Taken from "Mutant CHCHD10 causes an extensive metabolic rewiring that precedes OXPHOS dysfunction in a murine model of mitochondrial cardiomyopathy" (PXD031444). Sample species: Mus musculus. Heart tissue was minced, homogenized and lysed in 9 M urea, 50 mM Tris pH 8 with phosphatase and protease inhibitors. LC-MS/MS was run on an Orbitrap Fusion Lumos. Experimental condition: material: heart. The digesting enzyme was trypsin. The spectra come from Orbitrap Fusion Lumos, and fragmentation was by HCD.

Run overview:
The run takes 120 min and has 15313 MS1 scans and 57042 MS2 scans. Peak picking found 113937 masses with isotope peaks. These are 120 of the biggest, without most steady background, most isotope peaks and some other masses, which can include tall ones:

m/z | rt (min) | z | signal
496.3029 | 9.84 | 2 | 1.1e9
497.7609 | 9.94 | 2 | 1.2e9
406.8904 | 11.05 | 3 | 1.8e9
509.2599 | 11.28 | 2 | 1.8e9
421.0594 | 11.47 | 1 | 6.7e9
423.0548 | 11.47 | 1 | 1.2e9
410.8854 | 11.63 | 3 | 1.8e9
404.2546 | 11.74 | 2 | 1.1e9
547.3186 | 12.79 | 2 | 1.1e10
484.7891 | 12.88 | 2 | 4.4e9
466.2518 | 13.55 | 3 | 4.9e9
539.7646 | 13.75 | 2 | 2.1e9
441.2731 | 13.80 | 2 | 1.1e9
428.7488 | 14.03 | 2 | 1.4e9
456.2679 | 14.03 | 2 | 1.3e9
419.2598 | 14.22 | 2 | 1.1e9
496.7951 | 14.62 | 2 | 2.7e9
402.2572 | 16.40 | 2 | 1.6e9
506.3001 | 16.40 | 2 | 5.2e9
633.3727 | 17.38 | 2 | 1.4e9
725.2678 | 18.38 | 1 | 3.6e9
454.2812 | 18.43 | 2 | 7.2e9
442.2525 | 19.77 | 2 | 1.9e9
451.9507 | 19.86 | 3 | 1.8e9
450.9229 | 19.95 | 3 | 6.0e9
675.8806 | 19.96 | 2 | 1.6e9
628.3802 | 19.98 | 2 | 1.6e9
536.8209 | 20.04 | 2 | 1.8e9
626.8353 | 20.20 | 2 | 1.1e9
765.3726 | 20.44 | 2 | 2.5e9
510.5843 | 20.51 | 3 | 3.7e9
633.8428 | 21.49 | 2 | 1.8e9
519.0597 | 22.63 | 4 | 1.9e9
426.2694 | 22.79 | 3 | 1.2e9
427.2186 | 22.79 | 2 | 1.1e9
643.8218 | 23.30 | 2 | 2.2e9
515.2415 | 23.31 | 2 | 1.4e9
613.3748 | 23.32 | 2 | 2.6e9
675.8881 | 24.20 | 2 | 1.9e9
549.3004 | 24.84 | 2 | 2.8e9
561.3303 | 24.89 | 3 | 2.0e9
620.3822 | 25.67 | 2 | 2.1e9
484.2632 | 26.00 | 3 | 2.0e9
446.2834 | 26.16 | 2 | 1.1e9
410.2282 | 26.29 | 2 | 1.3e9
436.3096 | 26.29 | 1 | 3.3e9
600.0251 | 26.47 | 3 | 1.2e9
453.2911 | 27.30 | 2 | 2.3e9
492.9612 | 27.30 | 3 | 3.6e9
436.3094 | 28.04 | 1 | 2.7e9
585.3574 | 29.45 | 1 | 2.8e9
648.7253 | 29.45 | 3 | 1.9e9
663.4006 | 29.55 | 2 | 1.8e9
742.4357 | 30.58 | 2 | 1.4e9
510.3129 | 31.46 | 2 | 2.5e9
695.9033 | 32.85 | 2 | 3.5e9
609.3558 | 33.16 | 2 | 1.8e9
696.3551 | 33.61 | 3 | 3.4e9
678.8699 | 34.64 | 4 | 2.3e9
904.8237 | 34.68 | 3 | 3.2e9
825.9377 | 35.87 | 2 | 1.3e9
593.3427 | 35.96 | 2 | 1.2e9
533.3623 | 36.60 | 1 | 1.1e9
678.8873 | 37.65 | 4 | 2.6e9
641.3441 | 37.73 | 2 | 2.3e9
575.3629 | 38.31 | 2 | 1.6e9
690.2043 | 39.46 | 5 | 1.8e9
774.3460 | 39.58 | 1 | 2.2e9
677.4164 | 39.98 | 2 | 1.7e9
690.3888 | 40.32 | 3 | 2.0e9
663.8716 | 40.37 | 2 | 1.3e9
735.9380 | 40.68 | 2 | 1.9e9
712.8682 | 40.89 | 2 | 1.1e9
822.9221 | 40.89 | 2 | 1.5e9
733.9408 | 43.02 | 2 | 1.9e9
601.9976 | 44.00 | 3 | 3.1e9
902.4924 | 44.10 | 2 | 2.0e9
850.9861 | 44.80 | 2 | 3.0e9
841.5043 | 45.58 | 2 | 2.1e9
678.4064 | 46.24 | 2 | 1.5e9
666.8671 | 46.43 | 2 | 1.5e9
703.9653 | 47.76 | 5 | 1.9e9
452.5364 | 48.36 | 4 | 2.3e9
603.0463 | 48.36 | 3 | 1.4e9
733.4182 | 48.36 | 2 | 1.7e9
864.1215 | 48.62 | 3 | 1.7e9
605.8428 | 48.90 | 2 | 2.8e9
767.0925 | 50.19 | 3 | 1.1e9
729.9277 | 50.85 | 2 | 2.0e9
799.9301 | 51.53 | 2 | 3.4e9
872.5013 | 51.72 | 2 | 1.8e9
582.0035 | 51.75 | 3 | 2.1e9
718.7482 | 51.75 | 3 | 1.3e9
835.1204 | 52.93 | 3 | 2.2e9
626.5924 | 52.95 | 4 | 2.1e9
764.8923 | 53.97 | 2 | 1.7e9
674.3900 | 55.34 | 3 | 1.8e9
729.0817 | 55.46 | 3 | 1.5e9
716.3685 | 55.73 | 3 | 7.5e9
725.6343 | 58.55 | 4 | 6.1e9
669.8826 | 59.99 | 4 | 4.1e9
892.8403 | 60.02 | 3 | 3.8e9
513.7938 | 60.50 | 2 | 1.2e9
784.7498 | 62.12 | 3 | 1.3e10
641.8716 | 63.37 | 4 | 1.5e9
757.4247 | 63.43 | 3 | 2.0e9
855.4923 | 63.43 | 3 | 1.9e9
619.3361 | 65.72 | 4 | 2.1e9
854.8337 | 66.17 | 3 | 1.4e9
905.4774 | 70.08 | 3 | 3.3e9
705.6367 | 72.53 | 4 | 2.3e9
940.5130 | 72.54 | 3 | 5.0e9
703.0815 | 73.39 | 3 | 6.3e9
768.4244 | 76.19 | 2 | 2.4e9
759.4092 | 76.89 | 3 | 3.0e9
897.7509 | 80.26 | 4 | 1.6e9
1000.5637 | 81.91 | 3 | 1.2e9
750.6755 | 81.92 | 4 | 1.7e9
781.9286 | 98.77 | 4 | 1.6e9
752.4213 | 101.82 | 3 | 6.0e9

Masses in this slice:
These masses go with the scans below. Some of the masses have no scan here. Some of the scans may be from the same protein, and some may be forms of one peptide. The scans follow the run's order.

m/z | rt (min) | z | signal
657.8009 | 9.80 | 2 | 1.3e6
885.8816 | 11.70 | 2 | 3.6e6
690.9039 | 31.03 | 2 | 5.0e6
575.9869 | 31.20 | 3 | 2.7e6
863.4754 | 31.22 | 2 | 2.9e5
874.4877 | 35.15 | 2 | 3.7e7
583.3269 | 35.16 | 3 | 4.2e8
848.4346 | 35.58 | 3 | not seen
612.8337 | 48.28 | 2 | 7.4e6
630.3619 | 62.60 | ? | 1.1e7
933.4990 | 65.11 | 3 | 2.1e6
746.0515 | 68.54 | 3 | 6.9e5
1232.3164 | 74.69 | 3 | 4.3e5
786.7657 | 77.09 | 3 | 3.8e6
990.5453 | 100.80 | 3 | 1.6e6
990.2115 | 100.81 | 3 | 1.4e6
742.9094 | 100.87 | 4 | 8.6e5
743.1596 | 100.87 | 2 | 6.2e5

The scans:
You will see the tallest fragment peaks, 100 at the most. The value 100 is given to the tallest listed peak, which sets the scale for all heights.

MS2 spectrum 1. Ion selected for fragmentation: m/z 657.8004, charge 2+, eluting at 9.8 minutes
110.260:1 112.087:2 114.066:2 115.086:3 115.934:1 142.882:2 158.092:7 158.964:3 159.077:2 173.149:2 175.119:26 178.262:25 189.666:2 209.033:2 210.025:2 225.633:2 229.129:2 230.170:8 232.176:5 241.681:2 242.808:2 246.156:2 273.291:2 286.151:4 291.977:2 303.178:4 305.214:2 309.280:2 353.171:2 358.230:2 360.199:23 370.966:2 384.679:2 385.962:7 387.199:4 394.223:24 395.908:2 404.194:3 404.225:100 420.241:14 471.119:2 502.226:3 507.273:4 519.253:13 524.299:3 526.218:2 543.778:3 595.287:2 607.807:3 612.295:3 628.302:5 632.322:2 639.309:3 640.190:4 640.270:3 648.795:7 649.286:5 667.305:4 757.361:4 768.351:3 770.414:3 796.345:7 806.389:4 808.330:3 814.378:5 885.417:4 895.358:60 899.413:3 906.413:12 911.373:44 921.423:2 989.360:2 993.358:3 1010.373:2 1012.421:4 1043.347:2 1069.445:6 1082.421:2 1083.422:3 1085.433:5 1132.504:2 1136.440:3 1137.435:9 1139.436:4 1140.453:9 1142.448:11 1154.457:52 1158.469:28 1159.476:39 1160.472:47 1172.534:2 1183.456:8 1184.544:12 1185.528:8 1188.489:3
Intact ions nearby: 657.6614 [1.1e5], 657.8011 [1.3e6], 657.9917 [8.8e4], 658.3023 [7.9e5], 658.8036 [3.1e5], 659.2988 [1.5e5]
Fragment assignments: 112.087 -> R-NH3 immonium, 158.092 -> y1-NH3, 159.077 -> internal TG, 175.119 -> y1, 229.129 -> y2-NH3, 246.156 -> y2, 286.151 -> y3-NH3, 303.178 -> y3, 305.214 -> tag ion, 387.199 -> y4-NH3, 404.225 -> y4, 420.241 -> b1, 502.226 -> y5-NH3, 507.273 -> b2, 519.253 -> y5, 639.309 -> a3, 648.795 -> precursor-H2O++, 649.286 -> precursor-NH3++, 667.305 -> b3, 768.351 -> a4, 796.345 -> b4, 808.330 -> y7, 895.358 -> y8, 911.373 -> b5, 1012.421 -> b6, 1069.445 -> b7
Matches:
  [TMTpro]-N[Deamidated]SC[Carbamidomethyl]EDTGAR (99%)

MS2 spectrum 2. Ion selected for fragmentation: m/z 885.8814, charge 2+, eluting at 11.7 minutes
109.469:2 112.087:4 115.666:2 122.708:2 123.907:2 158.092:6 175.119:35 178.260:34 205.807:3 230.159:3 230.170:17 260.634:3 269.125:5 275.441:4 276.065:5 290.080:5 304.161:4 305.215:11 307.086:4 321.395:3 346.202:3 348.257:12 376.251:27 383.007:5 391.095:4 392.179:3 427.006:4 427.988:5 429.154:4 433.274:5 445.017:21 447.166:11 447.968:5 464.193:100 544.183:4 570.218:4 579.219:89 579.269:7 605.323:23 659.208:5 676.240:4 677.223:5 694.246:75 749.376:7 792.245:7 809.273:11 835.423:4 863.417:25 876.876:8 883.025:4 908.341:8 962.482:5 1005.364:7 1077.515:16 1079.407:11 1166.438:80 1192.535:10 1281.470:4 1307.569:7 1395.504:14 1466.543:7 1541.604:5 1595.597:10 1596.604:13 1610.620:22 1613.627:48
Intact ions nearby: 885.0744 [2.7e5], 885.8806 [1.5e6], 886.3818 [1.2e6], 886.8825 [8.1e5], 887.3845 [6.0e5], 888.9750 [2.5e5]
Fragment assignments: 112.087 -> R-NH3 immonium, 158.092 -> y1-NH3, 175.119 -> y1, 276.065 -> internal DC[Carbamidomethyl], 290.080 -> internal C[Carbamidomethyl]E, 304.161 -> y2, 305.215 -> tag ion, 348.257 -> a1, 376.251 -> b1, 391.095 -> internal DDC[Carbamidomethyl], 433.274 -> b2, 447.166 -> y3-NH3, 464.193 -> y3, 579.219 -> y4, 605.323 -> b4, 676.240 -> y5-H2O, 677.223 -> y5-NH3, 694.246 -> y5, 749.376 -> b6, 792.245 -> y6-NH3, 809.273 -> y6, 835.423 -> a7, 863.417 -> b7, 876.876 -> precursor-H2O++, 908.341 -> y7, 962.482 -> b8, 1005.364 -> y8-NH3, 1077.515 -> b9, 1079.407 -> y9, 1166.438 -> y10, 1192.535 -> b10, 1281.470 -> y11, 1307.569 -> b11, 1395.504 -> y13
Matches:
  [TMTpro]-AGGDSGNVDDDC[Carbamidomethyl]ER (99%)

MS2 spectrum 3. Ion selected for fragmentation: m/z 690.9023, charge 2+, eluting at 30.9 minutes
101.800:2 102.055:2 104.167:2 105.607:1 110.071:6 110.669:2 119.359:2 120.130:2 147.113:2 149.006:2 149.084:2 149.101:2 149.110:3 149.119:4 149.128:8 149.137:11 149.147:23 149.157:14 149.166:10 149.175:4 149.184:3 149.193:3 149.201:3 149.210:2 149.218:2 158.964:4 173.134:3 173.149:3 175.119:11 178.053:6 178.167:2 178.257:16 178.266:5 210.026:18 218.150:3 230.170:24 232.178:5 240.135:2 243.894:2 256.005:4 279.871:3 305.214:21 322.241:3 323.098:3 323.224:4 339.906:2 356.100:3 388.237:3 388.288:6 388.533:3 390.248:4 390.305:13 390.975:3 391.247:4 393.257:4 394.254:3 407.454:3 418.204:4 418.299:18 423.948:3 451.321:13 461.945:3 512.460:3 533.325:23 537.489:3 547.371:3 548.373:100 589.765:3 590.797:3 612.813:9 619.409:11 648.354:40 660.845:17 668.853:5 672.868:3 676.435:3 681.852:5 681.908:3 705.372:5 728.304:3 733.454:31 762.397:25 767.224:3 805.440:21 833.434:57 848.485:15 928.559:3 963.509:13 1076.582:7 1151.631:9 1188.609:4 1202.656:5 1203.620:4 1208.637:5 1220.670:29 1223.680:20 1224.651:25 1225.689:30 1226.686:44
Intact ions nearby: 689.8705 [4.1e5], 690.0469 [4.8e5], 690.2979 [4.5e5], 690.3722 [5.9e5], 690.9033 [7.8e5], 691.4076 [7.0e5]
Fragment assignments: 305.214 -> tag ion, 390.305 -> a1, 418.299 -> b1, 451.321 -> y1, 533.325 -> b2, 548.373 -> y2, 619.409 -> y3, 648.354 -> b3, 676.435 -> y4, 705.372 -> b4, 733.454 -> y5, 762.397 -> b5, 805.440 -> a6, 833.434 -> b6, 848.485 -> y6, 963.509 -> y7
Matches:
  [TMTpro]-LDDGGAPK[TMTpro] (99%)

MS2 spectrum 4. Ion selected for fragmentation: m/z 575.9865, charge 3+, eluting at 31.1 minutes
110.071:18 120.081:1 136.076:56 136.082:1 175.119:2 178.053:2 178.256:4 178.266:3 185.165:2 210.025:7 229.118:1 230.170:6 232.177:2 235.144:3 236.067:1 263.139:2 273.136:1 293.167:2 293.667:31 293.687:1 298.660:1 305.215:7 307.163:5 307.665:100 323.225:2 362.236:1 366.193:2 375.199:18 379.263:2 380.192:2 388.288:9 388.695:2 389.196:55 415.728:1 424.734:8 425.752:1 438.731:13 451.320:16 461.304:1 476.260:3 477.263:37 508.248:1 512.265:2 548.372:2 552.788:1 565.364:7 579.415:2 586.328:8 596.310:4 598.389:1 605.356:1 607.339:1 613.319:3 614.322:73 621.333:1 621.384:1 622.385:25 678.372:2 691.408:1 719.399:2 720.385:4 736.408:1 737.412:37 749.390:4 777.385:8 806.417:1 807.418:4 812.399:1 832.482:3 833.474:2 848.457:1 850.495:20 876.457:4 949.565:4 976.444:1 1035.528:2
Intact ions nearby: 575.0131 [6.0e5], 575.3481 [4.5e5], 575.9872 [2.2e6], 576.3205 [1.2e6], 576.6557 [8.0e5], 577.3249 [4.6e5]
Fragment assignments: 110.071 -> H immonium, 136.076 -> Y immonium, 229.118 -> internal LN[Deamidated], 235.144 -> internal YV-CO, 263.139 -> internal YV, 298.660 -> b3-H2O++, 305.215 -> tag ion, 307.665 -> b3++, 362.236 -> b1, 380.192 -> b4-H2O++, 389.196 -> b4++, 425.752 -> y5++, 438.731 -> b5++, 451.320 -> y1, 477.263 -> b2, 552.788 -> b7++, 565.364 -> y2, 586.328 -> a3, 596.310 -> b3-H2O, 605.356 -> y3-NH3, 614.322 -> b3, 622.385 -> y3, 719.399 -> y4-H2O, 720.385 -> y4-NH3, 737.412 -> y4, 749.390 -> a4, 777.385 -> b4, 833.474 -> y5-NH3, 848.457 -> a5, 850.495 -> y5, 876.457 -> b5, 949.565 -> y6
Matches:
  [TMTpro]-GDHYVLN[Deamidated]GNK[TMTpro] (99%)

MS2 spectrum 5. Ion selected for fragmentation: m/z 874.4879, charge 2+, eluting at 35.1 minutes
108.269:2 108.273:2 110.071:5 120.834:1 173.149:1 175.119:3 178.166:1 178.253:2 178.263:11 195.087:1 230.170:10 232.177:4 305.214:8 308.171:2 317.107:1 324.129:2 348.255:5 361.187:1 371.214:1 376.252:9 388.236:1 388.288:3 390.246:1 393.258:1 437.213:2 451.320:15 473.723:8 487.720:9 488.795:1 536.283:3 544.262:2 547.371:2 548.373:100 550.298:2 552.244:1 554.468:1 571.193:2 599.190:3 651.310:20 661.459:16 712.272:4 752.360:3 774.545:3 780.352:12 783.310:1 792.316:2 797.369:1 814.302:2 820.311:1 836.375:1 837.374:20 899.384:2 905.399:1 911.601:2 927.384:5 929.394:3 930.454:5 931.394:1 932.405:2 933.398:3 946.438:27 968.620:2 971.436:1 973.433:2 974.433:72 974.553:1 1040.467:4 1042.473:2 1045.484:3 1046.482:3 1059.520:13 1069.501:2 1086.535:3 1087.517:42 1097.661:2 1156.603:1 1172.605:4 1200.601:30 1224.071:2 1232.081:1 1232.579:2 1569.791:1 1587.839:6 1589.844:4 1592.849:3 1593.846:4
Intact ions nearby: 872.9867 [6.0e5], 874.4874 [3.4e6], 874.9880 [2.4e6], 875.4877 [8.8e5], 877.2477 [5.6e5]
Fragment assignments: 110.071 -> H immonium, 195.087 -> internal GH, 305.214 -> tag ion, 308.171 -> internal GHI, 324.129 -> internal EGH, 348.255 -> a1, 376.252 -> b1, 437.213 -> internal EGHI, 451.320 -> y1, 487.720 -> b6++, 536.283 -> b2, 544.262 -> b7++, 548.373 -> y2, 651.310 -> b3, 661.459 -> y3, 752.360 -> a4, 774.545 -> y4, 780.352 -> b4, 837.374 -> b5, 911.601 -> y5, 946.438 -> a6, 968.620 -> y6, 974.433 -> b6, 1059.520 -> a7, 1069.501 -> b7-H2O, 1087.517 -> b7, 1097.661 -> y7, 1172.605 -> a8, 1200.601 -> b8
Matches:
  [TMTpro]-AC[Carbamidomethyl]DEGHIIPK[TMTpro] (99%)

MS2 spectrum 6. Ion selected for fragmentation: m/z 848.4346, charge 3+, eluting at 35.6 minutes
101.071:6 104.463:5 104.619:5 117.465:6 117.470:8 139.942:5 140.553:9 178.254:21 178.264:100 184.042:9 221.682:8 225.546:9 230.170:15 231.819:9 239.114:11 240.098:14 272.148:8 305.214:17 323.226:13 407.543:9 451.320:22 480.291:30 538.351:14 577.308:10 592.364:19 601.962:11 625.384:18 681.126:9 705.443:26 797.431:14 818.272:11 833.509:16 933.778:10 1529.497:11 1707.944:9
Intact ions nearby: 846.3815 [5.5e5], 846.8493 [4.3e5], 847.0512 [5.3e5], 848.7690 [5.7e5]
Fragment assignments: 101.071 -> Q immonium, 305.214 -> tag ion, 451.320 -> y1, 538.351 -> y2, 592.364 -> b3, 625.384 -> y3, 705.443 -> b4, 797.431 -> y5, 833.509 -> b5
Matches:
  [TMTpro]-SLSLQQQQQDGDNGDSSK[TMTpro] (90%)

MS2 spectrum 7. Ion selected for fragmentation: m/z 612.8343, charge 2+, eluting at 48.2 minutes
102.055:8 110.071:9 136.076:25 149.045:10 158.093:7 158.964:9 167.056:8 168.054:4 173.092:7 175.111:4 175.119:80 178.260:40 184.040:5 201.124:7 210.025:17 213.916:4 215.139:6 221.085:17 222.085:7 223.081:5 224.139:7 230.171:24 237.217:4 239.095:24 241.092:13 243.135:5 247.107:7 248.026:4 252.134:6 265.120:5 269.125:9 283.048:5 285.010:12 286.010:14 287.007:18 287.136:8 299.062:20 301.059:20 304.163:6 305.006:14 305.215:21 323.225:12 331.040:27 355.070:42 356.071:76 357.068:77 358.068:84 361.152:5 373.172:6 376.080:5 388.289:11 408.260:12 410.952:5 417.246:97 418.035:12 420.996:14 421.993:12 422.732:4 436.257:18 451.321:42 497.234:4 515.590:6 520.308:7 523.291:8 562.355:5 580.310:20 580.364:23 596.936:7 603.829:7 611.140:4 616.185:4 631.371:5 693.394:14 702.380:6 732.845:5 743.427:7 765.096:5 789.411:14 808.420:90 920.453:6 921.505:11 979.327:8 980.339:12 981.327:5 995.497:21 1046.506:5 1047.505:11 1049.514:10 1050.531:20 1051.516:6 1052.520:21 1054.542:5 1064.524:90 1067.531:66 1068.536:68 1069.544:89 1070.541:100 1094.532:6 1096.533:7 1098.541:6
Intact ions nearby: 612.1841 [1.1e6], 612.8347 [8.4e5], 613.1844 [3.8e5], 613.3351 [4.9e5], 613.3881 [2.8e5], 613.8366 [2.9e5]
Fragment assignments: 102.055 -> E immonium, 158.093 -> y1-NH3, 175.119 -> y1, 287.136 -> y2-NH3, 304.163 -> y2, 305.215 -> tag ion, 373.172 -> internal SGLD, 408.260 -> a1, 417.246 -> y3, 436.257 -> b1, 523.291 -> b2, 580.310 -> b3, 603.829 -> precursor-H2O++, 693.394 -> b4, 702.380 -> y6, 789.411 -> y7, 808.420 -> b5, 921.505 -> b6
Matches:
  [TMTpro]-MSGLDLER (99%)

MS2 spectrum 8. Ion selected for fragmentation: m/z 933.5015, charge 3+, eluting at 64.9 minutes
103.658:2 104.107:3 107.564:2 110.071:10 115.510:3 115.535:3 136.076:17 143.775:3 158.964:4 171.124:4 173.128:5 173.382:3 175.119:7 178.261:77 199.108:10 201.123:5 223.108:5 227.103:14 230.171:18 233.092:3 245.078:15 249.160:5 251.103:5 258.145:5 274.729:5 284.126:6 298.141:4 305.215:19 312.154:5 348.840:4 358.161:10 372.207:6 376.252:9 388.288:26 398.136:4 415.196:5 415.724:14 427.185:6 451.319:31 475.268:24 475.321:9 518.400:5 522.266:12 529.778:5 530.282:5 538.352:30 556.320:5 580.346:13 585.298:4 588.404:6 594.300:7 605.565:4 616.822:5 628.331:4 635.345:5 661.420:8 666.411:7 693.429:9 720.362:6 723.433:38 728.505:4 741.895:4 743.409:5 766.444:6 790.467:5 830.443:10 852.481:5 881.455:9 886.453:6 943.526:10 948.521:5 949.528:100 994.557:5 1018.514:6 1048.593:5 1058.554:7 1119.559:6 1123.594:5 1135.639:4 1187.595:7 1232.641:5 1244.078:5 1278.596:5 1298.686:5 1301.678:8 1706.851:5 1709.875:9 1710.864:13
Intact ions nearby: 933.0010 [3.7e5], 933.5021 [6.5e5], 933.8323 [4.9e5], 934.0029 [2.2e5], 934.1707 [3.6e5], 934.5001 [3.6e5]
Fragment assignments: 136.076 -> Y immonium, 173.128 -> internal LS-CO, 199.108 -> internal PE-CO, 201.123 -> internal LS, 223.108 -> a2, 227.103 -> internal PE, 233.092 -> b2-H2O, 245.078 -> internal DE, 251.103 -> b2, 284.126 -> internal PEG, 305.215 -> tag ion, 358.161 -> internal IDE, 398.136 -> b3, 415.724 -> b4++, 451.319 -> y1, 475.268 -> y6++, 529.778 -> b6++, 530.282 -> b6++ M+1, 538.352 -> y2, 580.346 -> internal M[Oxidation]K[TMTpro], 585.298 -> b7-H2O++, 594.300 -> b7++, 661.420 -> internal K[TMTpro]ID, 666.411 -> y3, 693.429 -> internal M[Oxidation]K[TMTpro]I, 723.433 -> y4, 741.895 -> b10-H2O++, 743.409 -> internal YM[Oxidation]K[TMTpro], 766.444 -> b4-CH4SO, 790.467 -> internal K[TMTpro]IDE, 830.443 -> b4, 852.481 -> y5, 943.526 -> b5, 949.528 -> y6, 994.557 -> b6-CH4SO, 1048.593 -> y7, 1058.554 -> b6, 1123.594 -> b7-CH4SO, 1135.639 -> y8, 1187.595 -> b7, 1298.686 -> y9
Matches:
  SYM[Oxidation]K[TMTpro]IDELSLYSVPEGQSK[TMTpro] (99%)

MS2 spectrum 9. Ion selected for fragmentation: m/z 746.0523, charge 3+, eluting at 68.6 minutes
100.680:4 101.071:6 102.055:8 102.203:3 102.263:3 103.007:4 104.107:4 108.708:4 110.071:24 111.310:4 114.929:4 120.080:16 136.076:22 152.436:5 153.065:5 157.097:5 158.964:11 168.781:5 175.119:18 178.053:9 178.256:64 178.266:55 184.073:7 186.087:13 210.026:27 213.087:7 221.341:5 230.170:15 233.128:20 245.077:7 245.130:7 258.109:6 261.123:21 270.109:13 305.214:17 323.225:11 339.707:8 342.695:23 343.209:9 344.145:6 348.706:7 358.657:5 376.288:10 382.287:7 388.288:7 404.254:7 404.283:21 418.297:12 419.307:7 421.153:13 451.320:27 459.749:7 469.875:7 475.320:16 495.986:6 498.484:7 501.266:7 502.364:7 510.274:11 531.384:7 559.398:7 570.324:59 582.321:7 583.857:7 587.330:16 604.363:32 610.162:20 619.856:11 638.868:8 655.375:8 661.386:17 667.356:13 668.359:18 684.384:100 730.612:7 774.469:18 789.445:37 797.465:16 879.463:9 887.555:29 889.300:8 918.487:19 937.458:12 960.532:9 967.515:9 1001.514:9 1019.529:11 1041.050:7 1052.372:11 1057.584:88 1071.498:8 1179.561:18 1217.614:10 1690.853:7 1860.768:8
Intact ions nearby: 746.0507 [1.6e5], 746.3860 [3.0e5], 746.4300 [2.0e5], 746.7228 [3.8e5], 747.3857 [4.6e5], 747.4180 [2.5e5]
Fragment assignments: 101.071 -> Q immonium, 102.055 -> E immonium, 120.080 -> F immonium, 136.076 -> Y immonium, 175.119 -> y1, 258.109 -> internal AEG, 305.214 -> tag ion, 342.695 -> y6++, 343.209 -> y3, 376.288 -> a1, 404.283 -> b1, 421.153 -> internal C[Carbamidomethyl]PY, 475.320 -> b2, 510.274 -> internal PPFPA, 587.330 -> y5, 604.363 -> b3, 661.386 -> b4, 667.356 -> y6-NH3, 684.384 -> y6, 789.445 -> b5, 797.465 -> y7, 918.487 -> b6, 960.532 -> y8, 1001.514 -> b7-H2O, 1019.529 -> b7, 1057.584 -> y9, 1179.561 -> b8, 1217.614 -> y10
Matches:
  [TMTpro]-VAEGQETC[Carbamidomethyl]PYLPPFPAR (99%)

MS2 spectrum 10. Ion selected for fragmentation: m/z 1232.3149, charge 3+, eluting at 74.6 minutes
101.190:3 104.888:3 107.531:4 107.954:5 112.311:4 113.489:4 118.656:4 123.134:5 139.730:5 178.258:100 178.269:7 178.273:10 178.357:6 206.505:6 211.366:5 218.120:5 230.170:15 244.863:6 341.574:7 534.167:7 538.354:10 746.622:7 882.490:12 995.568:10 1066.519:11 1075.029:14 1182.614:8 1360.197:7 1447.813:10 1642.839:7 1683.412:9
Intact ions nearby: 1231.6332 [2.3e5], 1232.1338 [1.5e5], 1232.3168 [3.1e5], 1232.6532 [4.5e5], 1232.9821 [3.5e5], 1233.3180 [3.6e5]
Fragment assignments: 538.354 -> y2, 882.490 -> y5, 995.568 -> y6, 1066.519 -> b7, 1075.029 -> b13++, 1447.813 -> y11
Matches:
  [TMTpro]-GSNTC[Carbamidomethyl]ELVFEDC[Carbamidomethyl]K[TMTpro]VPAANVLSQESK[TMTpro] (90%)

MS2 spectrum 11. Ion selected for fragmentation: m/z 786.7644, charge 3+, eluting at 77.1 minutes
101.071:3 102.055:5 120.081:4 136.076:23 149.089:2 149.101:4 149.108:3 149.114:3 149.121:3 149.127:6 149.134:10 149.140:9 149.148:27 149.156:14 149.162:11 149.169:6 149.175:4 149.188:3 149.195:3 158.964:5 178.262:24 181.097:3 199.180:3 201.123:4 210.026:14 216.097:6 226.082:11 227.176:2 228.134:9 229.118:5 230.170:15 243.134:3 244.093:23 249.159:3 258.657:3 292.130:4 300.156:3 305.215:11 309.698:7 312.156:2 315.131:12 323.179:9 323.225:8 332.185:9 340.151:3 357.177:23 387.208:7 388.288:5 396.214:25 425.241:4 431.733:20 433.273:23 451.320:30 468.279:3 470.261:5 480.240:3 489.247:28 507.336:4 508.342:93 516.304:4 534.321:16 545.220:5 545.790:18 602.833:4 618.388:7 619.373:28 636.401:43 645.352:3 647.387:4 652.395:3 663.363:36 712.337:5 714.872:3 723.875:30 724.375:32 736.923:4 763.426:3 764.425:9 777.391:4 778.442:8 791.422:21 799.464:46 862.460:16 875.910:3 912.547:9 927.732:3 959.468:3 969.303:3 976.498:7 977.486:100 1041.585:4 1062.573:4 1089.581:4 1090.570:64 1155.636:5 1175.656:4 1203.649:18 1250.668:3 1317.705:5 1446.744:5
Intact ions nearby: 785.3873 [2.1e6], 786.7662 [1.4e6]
Fragment assignments: 101.071 -> Q immonium, 102.055 -> E immonium, 136.076 -> Y immonium, 199.180 -> internal LI-CO, 201.123 -> internal DL-CO, 216.097 -> internal NE-CO, 226.082 -> internal NE-H2O, 227.176 -> internal LI, 228.134 -> internal IN, 229.118 -> internal DL, 243.134 -> internal EL, 244.093 -> internal NE, 292.130 -> internal YQ, 300.156 -> internal ADL, 305.215 -> tag ion, 315.131 -> internal QAD, 357.177 -> internal INE, 433.273 -> b1, 451.320 -> y1, 470.261 -> internal LINE, 508.342 -> y2, 534.321 -> b2, 618.388 -> y3-H2O, 619.373 -> y3-NH3, 636.401 -> y3, 645.352 -> b3-H2O, 663.363 -> b3, 763.426 -> a4, 791.422 -> b4, 799.464 -> y4, 862.460 -> b5, 912.547 -> y5, 959.468 -> b6-H2O, 977.486 -> b6, 1041.585 -> y6, 1062.573 -> a7, 1090.570 -> b7, 1155.636 -> y7, 1175.656 -> a8, 1203.649 -> b8, 1317.705 -> b9, 1446.744 -> b10
Matches:
  [TMTpro]-QTEQADLINELYQGK[TMTpro] (99%)

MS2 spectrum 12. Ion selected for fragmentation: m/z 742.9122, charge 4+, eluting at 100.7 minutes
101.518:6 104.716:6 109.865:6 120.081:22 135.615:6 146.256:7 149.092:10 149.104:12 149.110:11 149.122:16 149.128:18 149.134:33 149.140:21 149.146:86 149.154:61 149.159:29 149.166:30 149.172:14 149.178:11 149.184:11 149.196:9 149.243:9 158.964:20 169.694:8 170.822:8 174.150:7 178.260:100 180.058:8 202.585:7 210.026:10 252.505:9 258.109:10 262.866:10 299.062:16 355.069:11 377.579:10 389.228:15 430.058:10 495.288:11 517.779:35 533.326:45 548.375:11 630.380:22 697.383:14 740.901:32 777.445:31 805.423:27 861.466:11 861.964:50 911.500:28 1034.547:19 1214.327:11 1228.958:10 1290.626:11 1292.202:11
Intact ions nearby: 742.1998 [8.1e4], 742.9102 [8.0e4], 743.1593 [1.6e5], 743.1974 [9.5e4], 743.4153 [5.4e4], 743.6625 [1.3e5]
Fragment assignments: 120.081 -> F immonium, 533.326 -> b2, 630.380 -> b3, 697.383 -> y9++, 740.901 -> y10++, 777.445 -> b4, 805.423 -> y11++, 861.964 -> y12++, 911.500 -> y13++, 1034.547 -> b6
Matches:
  [TMTpro]-LDPFQELVLESNSVDELREK[TMTpro] (90%)

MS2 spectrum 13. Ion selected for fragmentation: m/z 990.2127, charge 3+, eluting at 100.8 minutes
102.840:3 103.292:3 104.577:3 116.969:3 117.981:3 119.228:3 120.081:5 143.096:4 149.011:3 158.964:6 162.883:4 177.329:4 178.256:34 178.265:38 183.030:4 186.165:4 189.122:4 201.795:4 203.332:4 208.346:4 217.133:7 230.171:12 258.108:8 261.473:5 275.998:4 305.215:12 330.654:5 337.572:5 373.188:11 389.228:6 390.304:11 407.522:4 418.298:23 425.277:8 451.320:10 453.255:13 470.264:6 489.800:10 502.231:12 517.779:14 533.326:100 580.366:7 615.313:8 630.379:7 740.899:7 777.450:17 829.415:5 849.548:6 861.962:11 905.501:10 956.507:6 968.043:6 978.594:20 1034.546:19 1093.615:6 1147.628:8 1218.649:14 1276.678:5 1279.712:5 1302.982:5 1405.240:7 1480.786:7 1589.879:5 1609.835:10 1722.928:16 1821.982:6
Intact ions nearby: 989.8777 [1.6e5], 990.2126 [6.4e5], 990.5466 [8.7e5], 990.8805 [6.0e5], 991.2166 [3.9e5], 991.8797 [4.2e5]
The same neutral mass as scan 12, at another charge and at about the same time. Recurring here: that scan's b2, b3, b4, b6, y10++ and y12++.
Fragment assignments: 120.081 -> F immonium, 258.108 -> internal QE, 305.215 -> tag ion, 373.188 -> internal PFQ, 390.304 -> a1, 418.298 -> b1, 425.277 -> y4++, 451.320 -> y1, 470.264 -> internal QELV, 489.800 -> y5++, 502.231 -> internal PFQE, 533.326 -> b2, 580.366 -> y2, 615.313 -> internal PFQEL, 630.379 -> b3, 740.899 -> y10++, 777.450 -> b4, 849.548 -> y4, 861.962 -> y12++, 905.501 -> b5, 968.043 -> y14++, 978.594 -> y5, 1034.546 -> b6, 1093.615 -> y6, 1147.628 -> b7, 1218.649 -> y18++, 1279.712 -> y8, 1480.786 -> y10, 1609.835 -> y11, 1722.928 -> y12, 1821.982 -> y13
Matches:
  [TMTpro]-LDPFQELVLESNSVDELREK[TMTpro] (99%)

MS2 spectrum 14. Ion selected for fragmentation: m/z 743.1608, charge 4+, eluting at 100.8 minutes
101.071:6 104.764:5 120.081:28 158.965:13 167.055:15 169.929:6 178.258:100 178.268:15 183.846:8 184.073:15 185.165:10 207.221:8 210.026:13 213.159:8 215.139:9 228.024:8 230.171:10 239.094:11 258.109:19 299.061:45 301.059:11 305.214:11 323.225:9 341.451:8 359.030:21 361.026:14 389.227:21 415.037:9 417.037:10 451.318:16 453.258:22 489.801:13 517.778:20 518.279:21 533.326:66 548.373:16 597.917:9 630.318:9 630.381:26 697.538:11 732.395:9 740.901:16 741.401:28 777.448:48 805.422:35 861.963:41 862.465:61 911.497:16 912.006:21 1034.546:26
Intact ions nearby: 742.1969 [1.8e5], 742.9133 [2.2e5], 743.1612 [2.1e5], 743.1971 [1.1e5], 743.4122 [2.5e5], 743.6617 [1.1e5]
Fragment assignments: 101.071 -> Q immonium, 120.081 -> F immonium, 305.214 -> tag ion, 451.318 -> y1, 489.801 -> y5++, 533.326 -> b2, 630.381 -> b3, 740.901 -> y10++, 741.401 -> y10++ M+1, 777.448 -> b4, 805.422 -> y11++, 861.963 -> y12++, 862.465 -> y12++ M+1, 911.497 -> y13++, 912.006 -> y13++ M+1, 1034.546 -> b6
Matches:
  [TMTpro]-LDPFQELVLESNSVDELREK[TMTpro] via the M+1 peak (99%)

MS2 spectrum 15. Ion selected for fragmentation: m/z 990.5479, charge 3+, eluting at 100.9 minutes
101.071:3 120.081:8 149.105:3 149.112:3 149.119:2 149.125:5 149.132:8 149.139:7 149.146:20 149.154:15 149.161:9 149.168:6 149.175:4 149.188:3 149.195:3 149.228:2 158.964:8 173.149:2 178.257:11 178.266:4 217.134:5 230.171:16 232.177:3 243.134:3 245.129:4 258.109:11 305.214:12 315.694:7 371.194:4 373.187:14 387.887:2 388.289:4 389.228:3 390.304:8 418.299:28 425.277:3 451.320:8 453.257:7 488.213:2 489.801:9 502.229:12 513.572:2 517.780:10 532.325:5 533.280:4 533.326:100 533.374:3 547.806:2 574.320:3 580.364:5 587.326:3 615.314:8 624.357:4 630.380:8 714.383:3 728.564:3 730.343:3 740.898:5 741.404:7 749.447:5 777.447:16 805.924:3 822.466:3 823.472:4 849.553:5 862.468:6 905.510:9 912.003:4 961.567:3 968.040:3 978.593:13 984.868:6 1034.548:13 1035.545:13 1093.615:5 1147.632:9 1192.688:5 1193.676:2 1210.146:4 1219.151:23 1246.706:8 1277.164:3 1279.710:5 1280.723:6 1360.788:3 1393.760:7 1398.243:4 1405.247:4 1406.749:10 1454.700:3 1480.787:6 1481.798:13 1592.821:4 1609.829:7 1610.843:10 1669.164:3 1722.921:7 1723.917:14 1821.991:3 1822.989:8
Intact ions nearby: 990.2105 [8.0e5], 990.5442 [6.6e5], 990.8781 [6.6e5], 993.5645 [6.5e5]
Fragment assignments: 101.071 -> Q immonium, 120.081 -> F immonium, 217.134 -> internal PF-CO, 243.134 -> internal EL, 245.129 -> internal PF, 258.109 -> internal QE, 305.214 -> tag ion, 371.194 -> internal QEL, 373.187 -> internal PFQ, 390.304 -> a1, 418.299 -> b1, 425.277 -> y4++, 451.320 -> y1, 488.213 -> internal DPFQ, 489.801 -> y5++, 502.229 -> internal PFQE, 533.326 -> b2, 580.364 -> y2, 615.314 -> internal PFQEL, 630.380 -> b3, 714.383 -> internal PFQELV, 740.898 -> y10++, 741.404 -> y10++ M+1, 749.447 -> a4, 777.447 -> b4, 849.553 -> y4, 905.510 -> b5, 961.567 -> y5-NH3, 968.040 -> y14++, 978.593 -> y5, 1034.548 -> b6, 1035.545 -> b6 M+1, 1093.615 -> y6, 1147.632 -> b7, 1192.688 -> y7, 1210.146 -> y18-NH3++, 1246.706 -> b8, 1279.710 -> y8, 1280.723 -> y8 M+1, 1393.760 -> y9, 1480.787 -> y10, 1481.798 -> y10 M+1, 1592.821 -> y11-NH3, 1609.829 -> y11, 1610.843 -> y11 M+1, 1722.921 -> y12, 1723.917 -> y12 M+1, 1821.991 -> y13, 1822.989 -> y13 M+1
Matches:
  [TMTpro]-LDPFQELVLESNSVDELREK[TMTpro] via the M+1 peak (99%)

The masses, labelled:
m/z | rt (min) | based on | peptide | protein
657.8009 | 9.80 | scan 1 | [TMTpro]-N[Deamidated]SC[Carbamidomethyl]EDTGAR | Sdhaf1
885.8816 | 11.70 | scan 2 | [TMTpro]-AGGDSGNVDDDC[Carbamidomethyl]ER | Usp47
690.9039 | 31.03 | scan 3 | [TMTpro]-LDDGGAPK[TMTpro] | Sdhaf1
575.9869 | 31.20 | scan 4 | [TMTpro]-GDHYVLN[Deamidated]GNK[TMTpro] | Ivd
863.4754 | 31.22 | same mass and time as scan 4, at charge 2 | [TMTpro]-GDHYVLN[Deamidated]GNK[TMTpro] | Ivd
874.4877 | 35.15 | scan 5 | [TMTpro]-AC[Carbamidomethyl]DEGHIIPK[TMTpro] | Ivd
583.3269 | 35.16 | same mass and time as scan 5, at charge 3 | [TMTpro]-AC[Carbamidomethyl]DEGHIIPK[TMTpro] | Ivd
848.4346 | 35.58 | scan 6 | [TMTpro]-SLSLQQQQQDGDNGDSSK[TMTpro] | Usp47
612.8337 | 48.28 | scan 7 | [TMTpro]-MSGLDLER | Ivd
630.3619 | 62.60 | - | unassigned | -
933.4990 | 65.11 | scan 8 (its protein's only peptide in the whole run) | SYM[Oxidation]K[TMTpro]IDELSLYSVPEGQSK[TMTpro] | Apoo (rests on one peptide)
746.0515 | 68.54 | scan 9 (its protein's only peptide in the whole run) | [TMTpro]-VAEGQETC[Carbamidomethyl]PYLPPFPAR | Mrpl38 (rests on one peptide)
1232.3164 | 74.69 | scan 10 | [TMTpro]-GSNTC[Carbamidomethyl]ELVFEDC[Carbamidomethyl]K[TMTpro]VPAANVLSQESK[TMTpro] | Ivd
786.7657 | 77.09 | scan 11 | [TMTpro]-QTEQADLINELYQGK[TMTpro] | Usp47
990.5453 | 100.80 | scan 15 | [TMTpro]-LDPFQELVLESNSVDELREK[TMTpro] via the M+1 peak | Usp47
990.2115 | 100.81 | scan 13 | [TMTpro]-LDPFQELVLESNSVDELREK[TMTpro] | Usp47
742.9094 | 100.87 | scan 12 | [TMTpro]-LDPFQELVLESNSVDELREK[TMTpro] | Usp47
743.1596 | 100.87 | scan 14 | [TMTpro]-LDPFQELVLESNSVDELREK[TMTpro] via the M+1 peak | Usp47

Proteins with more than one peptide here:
- Scans 1 and 3: 2 peptides of Succinate dehydrogenase assembly factor 1, mitochondrial (Sdhaf1, Q3U276). These scans cover residues 95-111 of its 118 residues.
- Scans 2, 6, 11, 12, 13, 14 and 15: 4 peptides of Ubiquitin carboxyl-terminal hydrolase 47 (Usp47, Q8BY87). These scans cover residues 290-304, 845-858, 882-899 and 1240-1259 of its 1376 residues.
- Scans 4, 5, 7 and 10: 4 peptides of Isovaleryl-CoA dehydrogenase, mitochondrial (Ivd, Q9JHI5). These scans cover residues 185-194, 248-272, 278-285 and 347-356 of its 424 residues.